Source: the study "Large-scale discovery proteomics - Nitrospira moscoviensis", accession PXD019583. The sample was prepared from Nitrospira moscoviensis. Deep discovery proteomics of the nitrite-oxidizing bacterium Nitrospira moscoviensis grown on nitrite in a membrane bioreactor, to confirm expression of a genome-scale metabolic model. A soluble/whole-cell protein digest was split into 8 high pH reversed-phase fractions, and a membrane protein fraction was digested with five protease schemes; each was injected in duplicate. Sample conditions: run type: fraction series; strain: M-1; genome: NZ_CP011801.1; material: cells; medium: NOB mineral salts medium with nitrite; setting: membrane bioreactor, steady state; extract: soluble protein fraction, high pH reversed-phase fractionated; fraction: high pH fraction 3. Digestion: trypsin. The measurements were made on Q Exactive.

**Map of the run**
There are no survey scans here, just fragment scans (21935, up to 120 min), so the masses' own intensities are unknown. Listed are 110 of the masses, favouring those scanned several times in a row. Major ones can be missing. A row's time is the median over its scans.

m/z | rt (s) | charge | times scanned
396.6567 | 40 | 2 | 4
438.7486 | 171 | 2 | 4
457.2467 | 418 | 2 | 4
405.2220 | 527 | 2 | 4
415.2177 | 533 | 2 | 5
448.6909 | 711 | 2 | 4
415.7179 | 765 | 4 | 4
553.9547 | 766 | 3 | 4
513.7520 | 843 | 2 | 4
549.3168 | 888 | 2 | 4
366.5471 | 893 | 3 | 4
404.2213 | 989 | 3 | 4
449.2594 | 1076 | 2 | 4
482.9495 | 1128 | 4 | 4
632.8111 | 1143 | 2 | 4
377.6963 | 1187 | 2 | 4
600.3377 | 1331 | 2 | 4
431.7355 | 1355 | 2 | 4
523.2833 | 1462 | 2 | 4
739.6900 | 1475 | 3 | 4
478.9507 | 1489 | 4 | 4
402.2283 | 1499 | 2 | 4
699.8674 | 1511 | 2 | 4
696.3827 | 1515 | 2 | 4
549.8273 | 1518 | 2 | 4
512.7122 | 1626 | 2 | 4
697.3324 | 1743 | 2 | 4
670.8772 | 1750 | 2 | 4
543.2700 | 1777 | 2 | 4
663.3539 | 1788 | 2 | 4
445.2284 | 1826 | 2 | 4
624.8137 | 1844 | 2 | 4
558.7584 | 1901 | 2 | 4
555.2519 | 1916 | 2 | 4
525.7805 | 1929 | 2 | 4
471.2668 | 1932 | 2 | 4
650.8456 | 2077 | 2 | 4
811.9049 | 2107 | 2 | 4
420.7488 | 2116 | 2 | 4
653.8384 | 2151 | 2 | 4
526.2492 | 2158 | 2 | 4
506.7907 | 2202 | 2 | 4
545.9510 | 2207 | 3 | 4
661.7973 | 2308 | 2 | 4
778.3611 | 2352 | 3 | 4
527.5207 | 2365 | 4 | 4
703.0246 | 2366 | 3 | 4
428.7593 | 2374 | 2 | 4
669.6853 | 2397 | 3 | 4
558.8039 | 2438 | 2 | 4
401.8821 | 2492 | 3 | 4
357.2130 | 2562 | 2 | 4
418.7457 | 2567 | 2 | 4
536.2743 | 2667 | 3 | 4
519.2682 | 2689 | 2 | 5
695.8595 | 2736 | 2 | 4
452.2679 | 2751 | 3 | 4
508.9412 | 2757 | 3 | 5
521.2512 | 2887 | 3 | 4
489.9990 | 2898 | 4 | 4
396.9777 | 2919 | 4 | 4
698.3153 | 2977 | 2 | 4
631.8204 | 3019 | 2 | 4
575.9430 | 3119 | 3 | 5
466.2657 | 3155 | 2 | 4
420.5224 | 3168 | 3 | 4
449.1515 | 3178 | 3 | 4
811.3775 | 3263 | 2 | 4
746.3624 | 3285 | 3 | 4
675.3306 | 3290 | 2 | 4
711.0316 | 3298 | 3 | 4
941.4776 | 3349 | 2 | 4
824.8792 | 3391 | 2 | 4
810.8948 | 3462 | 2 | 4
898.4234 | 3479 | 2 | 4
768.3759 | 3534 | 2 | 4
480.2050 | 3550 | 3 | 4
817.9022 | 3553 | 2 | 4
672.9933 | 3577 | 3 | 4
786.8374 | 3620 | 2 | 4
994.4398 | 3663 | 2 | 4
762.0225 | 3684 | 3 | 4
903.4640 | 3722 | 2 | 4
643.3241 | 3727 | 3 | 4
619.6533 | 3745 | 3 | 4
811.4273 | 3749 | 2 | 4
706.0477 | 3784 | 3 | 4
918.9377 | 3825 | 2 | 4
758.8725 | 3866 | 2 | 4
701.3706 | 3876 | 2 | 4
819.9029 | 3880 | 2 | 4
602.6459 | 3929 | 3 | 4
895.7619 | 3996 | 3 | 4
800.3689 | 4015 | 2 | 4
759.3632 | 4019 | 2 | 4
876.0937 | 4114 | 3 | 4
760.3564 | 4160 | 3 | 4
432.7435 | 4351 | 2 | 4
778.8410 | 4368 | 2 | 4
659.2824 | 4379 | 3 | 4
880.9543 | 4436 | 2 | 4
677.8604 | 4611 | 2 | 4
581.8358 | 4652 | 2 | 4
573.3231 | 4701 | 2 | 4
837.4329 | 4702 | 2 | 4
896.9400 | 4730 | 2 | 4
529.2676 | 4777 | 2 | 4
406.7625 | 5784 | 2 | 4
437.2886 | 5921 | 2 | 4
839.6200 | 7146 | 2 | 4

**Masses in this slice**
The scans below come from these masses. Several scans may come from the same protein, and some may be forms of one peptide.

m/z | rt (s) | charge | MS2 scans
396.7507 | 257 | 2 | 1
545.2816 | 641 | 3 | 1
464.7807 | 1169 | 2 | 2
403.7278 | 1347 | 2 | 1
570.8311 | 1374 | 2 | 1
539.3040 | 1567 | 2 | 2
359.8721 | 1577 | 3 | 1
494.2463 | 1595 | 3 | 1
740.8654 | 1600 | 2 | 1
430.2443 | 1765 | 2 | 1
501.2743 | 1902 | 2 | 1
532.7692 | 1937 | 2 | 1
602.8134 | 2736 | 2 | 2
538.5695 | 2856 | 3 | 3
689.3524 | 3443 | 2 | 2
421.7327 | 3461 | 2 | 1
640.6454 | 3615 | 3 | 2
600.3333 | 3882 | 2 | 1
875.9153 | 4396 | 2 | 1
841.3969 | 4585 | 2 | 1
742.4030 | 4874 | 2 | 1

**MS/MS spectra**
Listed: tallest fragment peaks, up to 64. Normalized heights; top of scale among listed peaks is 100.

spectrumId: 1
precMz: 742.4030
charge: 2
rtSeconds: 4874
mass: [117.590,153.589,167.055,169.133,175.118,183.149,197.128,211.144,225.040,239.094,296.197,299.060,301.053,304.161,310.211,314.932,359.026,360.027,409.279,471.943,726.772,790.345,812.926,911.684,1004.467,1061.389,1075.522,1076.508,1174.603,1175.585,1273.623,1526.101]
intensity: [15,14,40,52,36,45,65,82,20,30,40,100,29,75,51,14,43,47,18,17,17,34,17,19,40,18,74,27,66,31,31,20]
Best match: LPVVATLEELDER
Assignment confidence: very high, 99%
Assignments: 175.12: y1+, 183.15: a2+, 211.14: b2+, 296.20: int. PVV, 304.16: y2+, 310.21: b3+, 409.28: b4+, 1075.52: y9+

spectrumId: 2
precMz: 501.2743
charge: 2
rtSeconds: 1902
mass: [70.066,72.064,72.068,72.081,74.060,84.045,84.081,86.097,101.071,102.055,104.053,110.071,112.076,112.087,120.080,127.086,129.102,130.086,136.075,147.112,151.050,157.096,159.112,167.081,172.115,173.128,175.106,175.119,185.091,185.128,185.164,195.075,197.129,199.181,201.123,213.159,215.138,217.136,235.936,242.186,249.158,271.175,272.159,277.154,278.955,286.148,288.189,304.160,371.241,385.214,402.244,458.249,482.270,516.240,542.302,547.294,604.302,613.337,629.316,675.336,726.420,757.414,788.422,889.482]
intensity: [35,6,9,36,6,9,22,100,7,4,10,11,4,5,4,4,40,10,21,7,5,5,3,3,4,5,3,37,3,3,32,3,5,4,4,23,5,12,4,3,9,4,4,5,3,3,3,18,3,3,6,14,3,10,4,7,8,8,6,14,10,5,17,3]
Best match: MLKLPDER
Assignment confidence: high, 95%
Assignments: 70.07: Imm-P, 84.05: Imm-E-H2O, 84.08: Imm-K-NH3, 86.10: Imm-L/I, 102.06: Imm-E, 104.05: Imm-M, 112.09: Imm-R-NH3, 175.12: y1+, 217.14: a2+, 286.15: y2-H2O+, 304.16: y2+, 516.24: y4+, 629.32: y5+, 757.41: y6+
Another precursor seems to contribute: VLLASDVQR/2 at m/z 500.79, with 213.16: b2+, 402.24: y3+, 604.30: y5+, 675.34: y6+, 788.42: y7+

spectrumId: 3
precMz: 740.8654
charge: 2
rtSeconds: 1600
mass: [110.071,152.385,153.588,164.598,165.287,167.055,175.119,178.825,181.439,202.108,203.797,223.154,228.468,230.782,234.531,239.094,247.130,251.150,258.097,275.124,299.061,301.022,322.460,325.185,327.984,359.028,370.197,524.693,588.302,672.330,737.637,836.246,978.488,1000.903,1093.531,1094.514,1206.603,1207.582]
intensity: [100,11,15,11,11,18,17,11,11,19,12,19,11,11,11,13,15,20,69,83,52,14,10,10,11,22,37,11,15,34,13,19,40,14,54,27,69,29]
Best match: HHLDQYVVGQER
Assignment confidence: very high, 99%
Assignments: 110.07: Imm-H, 175.12: y1+, 223.15: int. HL-CO, 247.13: a2+, 251.15: int. HL, 275.12: b2+, 370.20: b3-H2O+, 588.30: y5+, 672.33: y11++, 978.49: y8+, 1093.53: y9+, 1206.60: y10+

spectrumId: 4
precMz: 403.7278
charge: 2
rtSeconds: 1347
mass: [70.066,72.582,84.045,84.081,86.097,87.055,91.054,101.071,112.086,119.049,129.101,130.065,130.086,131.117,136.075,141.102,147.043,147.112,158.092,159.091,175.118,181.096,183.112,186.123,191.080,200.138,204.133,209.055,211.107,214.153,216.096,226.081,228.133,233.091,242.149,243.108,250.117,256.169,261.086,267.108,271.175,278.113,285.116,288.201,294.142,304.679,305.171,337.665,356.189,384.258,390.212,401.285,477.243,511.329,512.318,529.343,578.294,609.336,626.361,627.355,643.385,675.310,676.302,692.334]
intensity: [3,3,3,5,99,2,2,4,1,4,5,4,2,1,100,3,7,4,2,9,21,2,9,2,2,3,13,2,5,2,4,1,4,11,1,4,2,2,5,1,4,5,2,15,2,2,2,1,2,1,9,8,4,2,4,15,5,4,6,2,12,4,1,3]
Best match: unknown

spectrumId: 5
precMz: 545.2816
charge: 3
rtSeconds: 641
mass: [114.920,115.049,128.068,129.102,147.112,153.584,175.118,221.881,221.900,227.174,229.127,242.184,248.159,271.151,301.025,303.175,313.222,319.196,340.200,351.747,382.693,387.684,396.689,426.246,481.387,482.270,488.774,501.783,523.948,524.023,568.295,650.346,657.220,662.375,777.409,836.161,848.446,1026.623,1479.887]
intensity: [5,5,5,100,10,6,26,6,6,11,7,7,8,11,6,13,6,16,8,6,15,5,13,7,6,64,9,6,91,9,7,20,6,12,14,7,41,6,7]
Best match: GGRPAESHVPRPAM[Oxidation]R
Assignment confidence: high, 90%
Assignments: 115.05: b2+, 175.12: y1+, 271.15: b3+, 387.68: b8-H2O++, 396.69: b8++, 426.25: y4-CH4SO+, 523.95: parent-CH4SO+++

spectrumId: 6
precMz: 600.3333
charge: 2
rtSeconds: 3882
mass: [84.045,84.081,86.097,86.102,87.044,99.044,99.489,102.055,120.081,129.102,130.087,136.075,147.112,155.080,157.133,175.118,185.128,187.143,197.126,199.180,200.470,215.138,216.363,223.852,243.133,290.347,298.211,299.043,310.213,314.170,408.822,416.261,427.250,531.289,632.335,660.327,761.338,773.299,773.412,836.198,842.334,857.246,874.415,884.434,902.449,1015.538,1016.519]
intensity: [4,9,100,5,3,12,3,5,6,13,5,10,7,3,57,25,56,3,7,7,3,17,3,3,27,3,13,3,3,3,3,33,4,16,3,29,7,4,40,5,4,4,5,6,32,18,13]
Best match: ALLEIEDAGLR
Assignment confidence: very high, 99%
Assignments: 84.05: Imm-E-H2O, 86.10: Imm-L/I, 102.06: Imm-E, 157.13: a2+, 175.12: y1+, 185.13: b2+, 215.14: int. LE-CO, 243.13: int. LE, 298.21: b3+, 416.26: y4+, 427.25: b4+, 531.29: y5+, 660.33: y6+, 773.41: y7+, 902.45: y8+, 1015.54: y9+

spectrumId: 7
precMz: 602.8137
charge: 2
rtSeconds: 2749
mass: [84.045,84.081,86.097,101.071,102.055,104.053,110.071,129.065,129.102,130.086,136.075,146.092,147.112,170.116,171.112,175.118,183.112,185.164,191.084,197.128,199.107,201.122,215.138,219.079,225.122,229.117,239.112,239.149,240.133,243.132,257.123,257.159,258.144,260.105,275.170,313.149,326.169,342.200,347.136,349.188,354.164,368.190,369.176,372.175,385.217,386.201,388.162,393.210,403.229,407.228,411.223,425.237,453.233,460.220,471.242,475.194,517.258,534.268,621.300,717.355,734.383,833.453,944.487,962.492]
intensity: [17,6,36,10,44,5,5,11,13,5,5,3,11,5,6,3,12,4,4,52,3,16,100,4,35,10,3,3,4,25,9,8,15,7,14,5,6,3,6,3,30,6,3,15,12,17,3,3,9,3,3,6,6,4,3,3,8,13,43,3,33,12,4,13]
Best match: EIEVLSMQQK
Assignment confidence: very high, 99%
Assignments: 84.05: Imm-E-H2O, 84.08: Imm-K-NH3, 86.10: Imm-L/I, 101.07: Imm-Q, 102.06: a1+, 104.05: Imm-M, 129.10: y1-H2O+, 130.09: y1-NH3+, 147.11: y1+, 183.11: int. LS-H2O, 191.08: int. SM-CO, 201.12: int. LS, 215.14: a2+, 219.08: int. SM, 225.12: b2-H2O+, 229.12: int. EV, 243.13: b2+, 257.12: int. QQ, 257.16: y2-H2O+, 258.14: y2-NH3+, 260.11: int. MQ, 275.17: y2+, 342.20: int. IEV, 347.14: int. SMQ, 354.16: b3-H2O+, 372.18: b3+, 385.22: y3-H2O+, 386.20: y3-NH3+, 388.16: int. MQQ, 403.23: y3+, 453.23: b4-H2O+, 460.22: int. LSMQ, 471.24: b4+, 475.19: int. SMQQ, 534.27: y4+, 621.30: y5+, 717.36: y6-NH3+, 734.38: y6+, 833.45: y7+, 944.49: y8-H2O+, 962.49: y8+

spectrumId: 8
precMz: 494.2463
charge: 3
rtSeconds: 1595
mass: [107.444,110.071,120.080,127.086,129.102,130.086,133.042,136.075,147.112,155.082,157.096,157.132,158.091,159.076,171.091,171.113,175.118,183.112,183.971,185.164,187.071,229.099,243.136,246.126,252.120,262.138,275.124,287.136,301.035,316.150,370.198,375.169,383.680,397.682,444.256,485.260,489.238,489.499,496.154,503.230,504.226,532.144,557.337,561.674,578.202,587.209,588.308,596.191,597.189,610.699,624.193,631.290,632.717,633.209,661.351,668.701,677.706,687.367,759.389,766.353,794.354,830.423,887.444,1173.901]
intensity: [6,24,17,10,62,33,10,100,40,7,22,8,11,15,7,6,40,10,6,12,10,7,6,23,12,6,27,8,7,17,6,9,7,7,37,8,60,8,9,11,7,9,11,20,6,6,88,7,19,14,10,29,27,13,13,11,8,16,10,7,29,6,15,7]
The same neutral mass as scan 3, in a different charge state and at about the same time. The peaks in common include scan 3's b2+, y1+ and y5+.
Best match: HHLDQYVVGQER
Assignment confidence: very high, 99%
Assignments: 110.07: Imm-H, 129.10: int. VG-CO, 136.08: Imm-Y, 157.10: int. VG, 158.09: y1-NH3+, 175.12: y1+, 252.12: b4++, 275.12: b2+, 287.14: y2-NH3+, 316.15: b5++, 370.20: b3-H2O+, 397.68: b6++, 489.24: y4+, 503.23: b4+, 588.31: y5+, 631.29: b5+, 687.37: y6+, 794.35: b6+

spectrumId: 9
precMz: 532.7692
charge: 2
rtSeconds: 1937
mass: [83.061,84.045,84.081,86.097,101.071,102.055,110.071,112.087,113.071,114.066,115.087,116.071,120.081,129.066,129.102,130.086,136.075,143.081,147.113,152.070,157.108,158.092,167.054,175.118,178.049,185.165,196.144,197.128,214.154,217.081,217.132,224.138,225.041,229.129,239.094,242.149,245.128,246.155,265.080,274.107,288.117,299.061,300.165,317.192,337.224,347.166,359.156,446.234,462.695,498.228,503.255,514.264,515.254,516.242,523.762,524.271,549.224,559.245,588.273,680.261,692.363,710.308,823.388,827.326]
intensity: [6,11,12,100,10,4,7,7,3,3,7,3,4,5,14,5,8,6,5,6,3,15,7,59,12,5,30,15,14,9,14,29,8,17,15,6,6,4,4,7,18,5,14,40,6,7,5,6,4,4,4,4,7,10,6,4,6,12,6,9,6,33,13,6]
Best match: QLYGDAIER
Assignment confidence: moderate, 75%
Other possibilities: something unlisted, very low, 25%
Assignments: 84.05: Imm-E-H2O, 86.10: Imm-L/I, 101.07: a1+, 102.06: Imm-E, 112.09: Imm-R-NH3, 136.08: Imm-Y, 157.11: y1-H2O+, 158.09: y1-NH3+, 175.12: y1+, 214.15: a2+, 224.14: b2-H2O+, 242.15: b2+, 523.76: parent-H2O++, 559.25: b5-H2O+, 823.39: y7+

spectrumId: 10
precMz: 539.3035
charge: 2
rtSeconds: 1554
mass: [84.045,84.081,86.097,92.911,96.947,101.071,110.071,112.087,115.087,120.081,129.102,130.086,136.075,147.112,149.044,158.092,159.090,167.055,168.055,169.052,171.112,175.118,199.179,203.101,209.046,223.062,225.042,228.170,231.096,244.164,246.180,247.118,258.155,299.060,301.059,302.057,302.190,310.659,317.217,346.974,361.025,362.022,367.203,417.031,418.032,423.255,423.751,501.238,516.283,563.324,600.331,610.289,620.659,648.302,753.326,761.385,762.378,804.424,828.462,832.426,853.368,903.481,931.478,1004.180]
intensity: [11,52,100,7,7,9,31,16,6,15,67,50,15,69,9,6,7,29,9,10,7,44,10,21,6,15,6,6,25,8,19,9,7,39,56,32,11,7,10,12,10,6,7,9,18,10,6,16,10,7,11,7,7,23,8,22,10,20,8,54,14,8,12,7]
Best match: TRQDFLAVK
Assignment confidence: very high, 99%
Assignments: 84.05: Imm-Q-NH3, 84.08: Imm-K-NH3, 86.10: Imm-L/I, 101.07: Imm-Q, 112.09: Imm-R-NH3, 120.08: Imm-F, 129.10: y1-H2O+, 130.09: y1-NH3+, 147.11: y1+, 228.17: y2-H2O+, 246.18: y2+, 258.16: b2+, 317.22: y3+, 501.24: b4+, 648.30: b5+, 761.39: b6+, 832.43: b7+

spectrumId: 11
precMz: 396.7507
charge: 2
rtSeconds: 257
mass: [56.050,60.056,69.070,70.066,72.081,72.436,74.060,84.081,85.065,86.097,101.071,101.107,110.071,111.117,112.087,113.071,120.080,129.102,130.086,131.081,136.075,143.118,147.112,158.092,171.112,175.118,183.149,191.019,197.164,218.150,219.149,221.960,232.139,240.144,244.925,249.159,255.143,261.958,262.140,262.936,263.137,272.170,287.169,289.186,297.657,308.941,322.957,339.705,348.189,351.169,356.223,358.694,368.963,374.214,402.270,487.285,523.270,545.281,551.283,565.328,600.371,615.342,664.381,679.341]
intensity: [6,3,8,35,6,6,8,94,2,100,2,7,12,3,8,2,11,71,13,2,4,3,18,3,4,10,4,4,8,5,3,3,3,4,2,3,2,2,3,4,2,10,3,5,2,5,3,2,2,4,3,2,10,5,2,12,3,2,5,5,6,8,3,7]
Best match: KVYLAAK
Assignment confidence: very high, 98%
Assignments: 72.08: Imm-V, 84.08: Imm-K-NH3, 86.10: Imm-L/I, 101.11: a1+, 129.10: y1-H2O+, 130.09: y1-NH3+, 136.08: Imm-Y, 147.11: y1+, 218.15: y2+, 289.19: y3+, 348.19: int. YLA, 402.27: y4+, 487.29: b4-NH3+, 565.33: y5+

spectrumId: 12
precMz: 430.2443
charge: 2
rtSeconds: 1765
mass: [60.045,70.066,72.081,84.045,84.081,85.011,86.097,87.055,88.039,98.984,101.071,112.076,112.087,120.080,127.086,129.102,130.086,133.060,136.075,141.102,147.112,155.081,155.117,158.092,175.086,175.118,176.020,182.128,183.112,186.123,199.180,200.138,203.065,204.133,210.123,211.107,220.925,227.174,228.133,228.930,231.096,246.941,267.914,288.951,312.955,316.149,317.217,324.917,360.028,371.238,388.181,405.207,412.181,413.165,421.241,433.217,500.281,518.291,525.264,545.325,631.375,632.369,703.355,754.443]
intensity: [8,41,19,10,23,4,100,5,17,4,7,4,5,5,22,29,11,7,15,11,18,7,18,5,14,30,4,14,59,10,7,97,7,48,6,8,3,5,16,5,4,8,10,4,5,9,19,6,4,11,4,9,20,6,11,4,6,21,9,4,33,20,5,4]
Best match: QVSDILGK
Assignment confidence: very high, 99%
Assignments: 60.05: Imm-S, 72.08: Imm-V, 84.05: Imm-Q-NH3, 84.08: Imm-K-NH3, 86.10: Imm-L/I, 88.04: Imm-D, 101.07: a1+, 129.10: y1-H2O+, 130.09: y1-NH3+, 147.11: y1+, 186.12: y2-H2O+, 199.18: int. IL-CO, 200.14: a2+, 203.07: int. SD, 204.13: y2+, 210.12: b2-H2O+, 211.11: b2-NH3+, 227.17: int. IL, 228.13: b2+, 316.15: int. SDI, 317.22: y3+, 412.18: b4-H2O+, 413.17: b4-NH3+, 421.24: parent-H2O++, 525.26: b5-H2O+, 545.33: y5+

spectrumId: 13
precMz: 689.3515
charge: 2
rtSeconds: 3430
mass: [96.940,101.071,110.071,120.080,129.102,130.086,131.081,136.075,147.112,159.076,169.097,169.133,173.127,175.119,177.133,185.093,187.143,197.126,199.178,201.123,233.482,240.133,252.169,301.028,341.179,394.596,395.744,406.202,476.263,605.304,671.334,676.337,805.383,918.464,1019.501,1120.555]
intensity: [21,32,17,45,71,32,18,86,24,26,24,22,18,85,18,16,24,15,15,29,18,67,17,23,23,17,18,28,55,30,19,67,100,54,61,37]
Best match: ASVTTLEAEAVMR
Assignment confidence: very high, 99%
Assignments: 131.08: a2+, 159.08: b2+, 173.13: int. VT-CO, 175.12: y1+, 201.12: int. VT, 240.13: b3-H2O+, 341.18: b4-H2O+, 476.26: y4+, 605.30: y5+, 676.34: y6+, 805.38: y7+, 918.46: y8+, 1019.50: y9+, 1120.56: y10+

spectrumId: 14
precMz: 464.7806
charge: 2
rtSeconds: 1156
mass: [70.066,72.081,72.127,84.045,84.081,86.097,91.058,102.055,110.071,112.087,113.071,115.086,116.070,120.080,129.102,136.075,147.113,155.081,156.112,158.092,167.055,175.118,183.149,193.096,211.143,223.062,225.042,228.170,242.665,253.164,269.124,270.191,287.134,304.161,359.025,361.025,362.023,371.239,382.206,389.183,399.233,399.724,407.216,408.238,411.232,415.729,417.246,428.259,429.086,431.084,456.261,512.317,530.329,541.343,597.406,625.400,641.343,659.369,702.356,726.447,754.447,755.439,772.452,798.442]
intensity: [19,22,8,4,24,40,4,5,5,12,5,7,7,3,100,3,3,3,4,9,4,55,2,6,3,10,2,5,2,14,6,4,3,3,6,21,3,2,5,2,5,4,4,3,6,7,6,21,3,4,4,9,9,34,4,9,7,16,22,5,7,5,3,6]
Best match: LREIIER
Assignment confidence: high, 90%
Assignments: 84.05: Imm-E-H2O, 86.10: Imm-L/I, 102.06: Imm-E, 112.09: Imm-R-NH3, 158.09: y1-NH3+, 175.12: y1+, 253.16: b2-NH3+, 270.19: b2+, 287.13: y2-NH3+, 304.16: y2+, 371.24: a3+, 382.21: b3-NH3+, 399.23: b3+, 399.72: y6-NH3++, 408.24: y6++, 417.25: y3+, 512.32: b4+, 530.33: y4+, 597.41: a5+, 625.40: b5+, 659.37: y5+, 726.45: a6+, 754.45: b6+, 798.44: y6-NH3+

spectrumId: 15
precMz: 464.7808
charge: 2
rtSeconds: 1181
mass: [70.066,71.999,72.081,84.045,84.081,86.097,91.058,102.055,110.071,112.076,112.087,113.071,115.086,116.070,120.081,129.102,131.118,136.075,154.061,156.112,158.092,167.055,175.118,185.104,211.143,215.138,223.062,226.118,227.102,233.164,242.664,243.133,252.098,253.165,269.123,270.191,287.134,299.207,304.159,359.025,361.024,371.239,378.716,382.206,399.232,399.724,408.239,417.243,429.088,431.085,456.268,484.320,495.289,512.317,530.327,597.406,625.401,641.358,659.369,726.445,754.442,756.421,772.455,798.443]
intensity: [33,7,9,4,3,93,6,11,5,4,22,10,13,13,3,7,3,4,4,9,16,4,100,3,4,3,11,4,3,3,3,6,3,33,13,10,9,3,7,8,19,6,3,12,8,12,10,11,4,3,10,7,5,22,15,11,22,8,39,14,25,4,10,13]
The same precursor as scan 14 and at about the same time. The peaks in common include that scan's b5+, b6+, y1+, y2+, y3+, y4+, y5+ and y6++.
Best match: LREIIER
Assignment confidence: high, 90%
Assignments: 84.05: Imm-E-H2O, 86.10: Imm-L/I, 102.06: Imm-E, 112.09: Imm-R-NH3, 158.09: y1-NH3+, 175.12: y1+, 215.14: int. EI-CO, 243.13: int. EI, 253.17: b2-NH3+, 270.19: b2+, 287.13: y2-NH3+, 304.16: y2+, 371.24: a3+, 382.21: b3-NH3+, 399.23: b3+, 399.72: y6-NH3++, 408.24: y6++, 417.24: y3+, 456.27: parent-NH3++, 484.32: a4+, 495.29: b4-NH3+, 512.32: b4+, 530.33: y4+, 597.41: a5+, 625.40: b5+, 641.36: y5-H2O+, 659.37: y5+, 726.45: a6+, 754.44: b6+, 798.44: y6-NH3+

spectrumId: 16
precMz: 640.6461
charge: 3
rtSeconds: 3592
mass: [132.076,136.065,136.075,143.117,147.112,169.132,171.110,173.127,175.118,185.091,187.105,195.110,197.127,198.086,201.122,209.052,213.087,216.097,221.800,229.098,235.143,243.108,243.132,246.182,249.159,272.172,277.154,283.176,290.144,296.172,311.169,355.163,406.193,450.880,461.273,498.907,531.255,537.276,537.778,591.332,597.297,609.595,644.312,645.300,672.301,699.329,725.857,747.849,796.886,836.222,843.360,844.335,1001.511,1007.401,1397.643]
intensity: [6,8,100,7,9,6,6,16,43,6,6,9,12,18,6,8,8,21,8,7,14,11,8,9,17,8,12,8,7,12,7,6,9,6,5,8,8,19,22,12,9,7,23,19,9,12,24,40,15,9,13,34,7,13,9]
Best match: GASLPPPMQDEASHLVDR
Assignment confidence: high, 90%
Assignments: 175.12: y1+, 195.11: y3++, 198.09: b3-H2O+, 216.10: b3+, 290.14: y2+, 311.17: b4-H2O+, 699.33: y12++, 747.85: y13++, 1397.64: y12+

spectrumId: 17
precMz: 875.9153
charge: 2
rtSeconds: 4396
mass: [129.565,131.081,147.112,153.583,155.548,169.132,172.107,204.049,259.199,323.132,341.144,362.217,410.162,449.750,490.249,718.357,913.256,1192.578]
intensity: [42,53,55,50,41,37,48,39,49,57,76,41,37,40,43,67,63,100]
Best match: QAGTSNPVFMLDEVDK
Assignment confidence: high, 90%
Assignments: 147.11: y1+, 172.11: a2+, 341.14: b4-NH3+, 490.25: y4+, 718.36: y6+, 1192.58: y10+

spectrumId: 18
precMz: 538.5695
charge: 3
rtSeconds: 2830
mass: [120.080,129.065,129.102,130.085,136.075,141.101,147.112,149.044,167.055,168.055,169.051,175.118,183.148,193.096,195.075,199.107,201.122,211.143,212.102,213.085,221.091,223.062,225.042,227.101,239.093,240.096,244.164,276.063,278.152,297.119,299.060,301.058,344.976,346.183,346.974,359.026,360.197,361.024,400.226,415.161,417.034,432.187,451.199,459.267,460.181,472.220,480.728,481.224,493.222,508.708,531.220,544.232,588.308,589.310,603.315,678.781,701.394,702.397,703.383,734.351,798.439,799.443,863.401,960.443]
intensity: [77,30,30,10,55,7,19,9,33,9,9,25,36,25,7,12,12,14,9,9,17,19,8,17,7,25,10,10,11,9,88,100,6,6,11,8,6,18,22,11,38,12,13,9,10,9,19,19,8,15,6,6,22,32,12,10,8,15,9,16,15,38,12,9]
Best match: unidentified

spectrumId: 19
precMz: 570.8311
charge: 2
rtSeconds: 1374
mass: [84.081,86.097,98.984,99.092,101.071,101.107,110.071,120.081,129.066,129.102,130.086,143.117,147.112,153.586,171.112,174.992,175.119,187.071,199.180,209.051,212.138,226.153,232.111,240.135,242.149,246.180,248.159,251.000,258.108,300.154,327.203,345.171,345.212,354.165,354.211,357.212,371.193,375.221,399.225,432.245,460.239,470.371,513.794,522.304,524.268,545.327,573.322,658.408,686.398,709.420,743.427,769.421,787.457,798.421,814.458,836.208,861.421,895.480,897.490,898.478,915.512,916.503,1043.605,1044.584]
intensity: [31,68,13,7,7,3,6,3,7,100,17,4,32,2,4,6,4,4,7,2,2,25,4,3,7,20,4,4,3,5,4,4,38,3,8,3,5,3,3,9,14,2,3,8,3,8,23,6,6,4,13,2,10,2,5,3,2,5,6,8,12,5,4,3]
Best match: PKQELLGEVK
Assignment confidence: very high, 99%
Assignments: 84.08: Imm-K-NH3, 86.10: Imm-L/I, 101.07: Imm-Q, 101.11: Imm-K, 129.10: y1-H2O+, 130.09: y1-NH3+, 143.12: int. LG-CO, 147.11: y1+, 171.11: int. LG, 187.07: int. GE, 226.15: b2+, 246.18: y2+, 258.11: int. QE, 300.15: int. LGE, 354.21: b3+, 357.21: y3-H2O+, 371.19: int. QEL, 375.22: y3+, 399.23: int. LGEV, 432.25: y4+, 513.79: y9-NH3++, 522.30: y9++, 545.33: y5+, 658.41: y6+, 709.42: b6+, 787.46: y7+, 895.48: b8+, 897.49: y8-H2O+, 898.48: y8-NH3+, 915.51: y8+, 1043.61: y9+

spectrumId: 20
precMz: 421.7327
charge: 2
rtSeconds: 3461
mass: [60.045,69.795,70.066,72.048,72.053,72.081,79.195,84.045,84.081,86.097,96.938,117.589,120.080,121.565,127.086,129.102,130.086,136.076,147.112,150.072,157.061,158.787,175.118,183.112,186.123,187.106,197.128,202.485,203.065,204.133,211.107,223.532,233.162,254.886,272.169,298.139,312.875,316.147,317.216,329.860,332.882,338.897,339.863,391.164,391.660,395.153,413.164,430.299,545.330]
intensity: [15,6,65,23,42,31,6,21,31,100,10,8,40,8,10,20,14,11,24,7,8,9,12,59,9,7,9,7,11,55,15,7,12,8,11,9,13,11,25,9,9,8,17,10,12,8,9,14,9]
Against scan 12, this peptide measures about 17.02 Da lighter. The peaks in common include scan 12's y1+, y2+, y3+ and y5+. Moved by the same mass: scan 12's b2+ to 211.11.
Best match: [Gln->pyro-Glu]-QVSDILGK
Assignment confidence: very high, 99%
Assignments: 60.05: Imm-S, 72.08: Imm-V, 84.05: a1+, 84.08: Imm-K-NH3, 86.10: Imm-L/I, 129.10: y1-H2O+, 130.09: y1-NH3+, 147.11: y1+, 183.11: a2+, 186.12: y2-H2O+, 187.11: y2-NH3+, 203.07: int. SD, 204.13: y2+, 211.11: b2+, 298.14: b3+, 316.15: int. SDI, 317.22: y3+, 395.15: b4-H2O+, 413.16: b4+, 430.30: y4+, 545.33: y5+

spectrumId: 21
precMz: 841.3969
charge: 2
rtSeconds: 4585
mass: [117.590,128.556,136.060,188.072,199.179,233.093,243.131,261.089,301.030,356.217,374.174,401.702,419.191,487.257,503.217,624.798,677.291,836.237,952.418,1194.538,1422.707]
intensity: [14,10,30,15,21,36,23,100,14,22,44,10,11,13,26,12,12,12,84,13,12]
Best match: MEIIEIPGYTEEEK at M+1
Assignment confidence: moderate, 70%
Other possibilities: something unlisted, very low, 30%
Assignments: 233.09: a2+, 243.13: int. EI, 261.09: b2+, 356.22: int. EII, 374.17: b3+, 419.19: y7-H2O++, 487.26: b4+, 952.42: y8+, 1194.54: y10+

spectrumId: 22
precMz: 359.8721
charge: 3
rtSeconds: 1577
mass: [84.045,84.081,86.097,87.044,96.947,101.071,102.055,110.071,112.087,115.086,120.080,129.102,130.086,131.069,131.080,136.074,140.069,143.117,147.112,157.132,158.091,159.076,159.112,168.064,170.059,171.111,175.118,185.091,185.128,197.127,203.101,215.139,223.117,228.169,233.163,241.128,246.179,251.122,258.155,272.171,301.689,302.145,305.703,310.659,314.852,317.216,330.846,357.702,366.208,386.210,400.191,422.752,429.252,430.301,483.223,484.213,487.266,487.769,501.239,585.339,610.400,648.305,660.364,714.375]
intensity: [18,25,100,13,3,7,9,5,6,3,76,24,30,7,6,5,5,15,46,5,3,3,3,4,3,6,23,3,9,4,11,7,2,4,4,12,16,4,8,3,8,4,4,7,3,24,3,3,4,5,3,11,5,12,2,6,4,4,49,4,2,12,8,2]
The same neutral mass as scan 10, at another charge and at about the same time. The peaks in common include that scan's b2+, b4+, b5+, y1+, y2+ and y3+.
Best match: TRQDFLAVK
Assignment confidence: very high, 99%
Assignments: 84.05: Imm-Q-NH3, 84.08: Imm-K-NH3, 86.10: Imm-L/I, 101.07: Imm-Q, 112.09: Imm-R-NH3, 120.08: Imm-F, 129.10: y1-H2O+, 130.09: y1-NH3+, 143.12: int. AV-CO, 147.11: y1+, 157.13: int. LA-CO, 159.11: y3++, 171.11: int. AV, 185.13: int. LA, 228.17: y2-H2O+, 241.13: b2-NH3+, 246.18: y2+, 251.12: b4++, 258.16: b2+, 317.22: y3+, 386.21: b3+, 400.19: int. RQD, 430.30: y4+, 483.22: b4-H2O+, 484.21: b4-NH3+, 501.24: b4+, 648.31: b5+

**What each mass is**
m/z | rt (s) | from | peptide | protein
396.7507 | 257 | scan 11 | KVYLAAK | rpoD
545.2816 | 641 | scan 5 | GGRPAESHVPRPAM[Oxidation]R | lon
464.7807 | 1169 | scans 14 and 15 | LREIIER | -
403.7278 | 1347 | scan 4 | unknown | -
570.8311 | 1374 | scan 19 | PKQELLGEVK | rpoD
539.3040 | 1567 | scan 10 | TRQDFLAVK | rpoD
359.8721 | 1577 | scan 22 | TRQDFLAVK | rpoD
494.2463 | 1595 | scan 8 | HHLDQYVVGQER | clpX
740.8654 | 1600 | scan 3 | HHLDQYVVGQER | clpX
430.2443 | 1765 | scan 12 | QVSDILGK | lon
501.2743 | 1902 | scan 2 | MLKLPDER | lon
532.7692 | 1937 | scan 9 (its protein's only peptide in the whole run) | QLYGDAIER (uncertain) | Putative Helicase (A0A0K2GFK9), if the peptide is right (rests on one peptide)
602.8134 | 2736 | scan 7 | EIEVLSMQQK | lon
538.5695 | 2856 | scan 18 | unknown | -
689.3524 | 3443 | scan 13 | ASVTTLEAEAVMR | lon
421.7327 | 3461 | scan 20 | [Gln->pyro-Glu]-QVSDILGK | lon
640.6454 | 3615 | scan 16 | GASLPPPMQDEASHLVDR | Maltokinase (A0A0K2GH40)
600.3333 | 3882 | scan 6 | ALLEIEDAGLR | Maltokinase (A0A0K2GH40)
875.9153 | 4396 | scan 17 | QAGTSNPVFMLDEVDK | lon
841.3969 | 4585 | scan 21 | MEIIEIPGYTEEEK at M+1 (uncertain) | lon, if the peptide is right
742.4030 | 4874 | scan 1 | LPVVATLEELDER | clpX

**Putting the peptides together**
- Scans 1, 3 and 8: 2 peptides of ATP-dependent Clp protease ATP-binding subunit ClpX (clpX, A0A0K2G6R0). These scans cover residues 69-80 and 304-316 of its 418 residues.
- Scans 2, 5, 7, 12, 13, 17 and 20: 6 peptides of Lon protease (lon, A0A0K2GGH6). These scans cover residues 90-97, 132-144, 207-224, 424-439 and 813-827 of its 835 residues. Scan 21 may belong here too.
- Scans 6 and 16: 2 peptides of Maltokinase (NITMOv2_3869, A0A0K2GH40). These scans cover residues 362-379 and 389-399 of its 558 residues.
- Scans 10, 11, 19 and 22: 3 peptides of RNA polymerase sigma factor SigA (rpoD, A0A0K2G9K6). These scans cover residues 2-11, 302-310 and 325-331 of its 605 residues.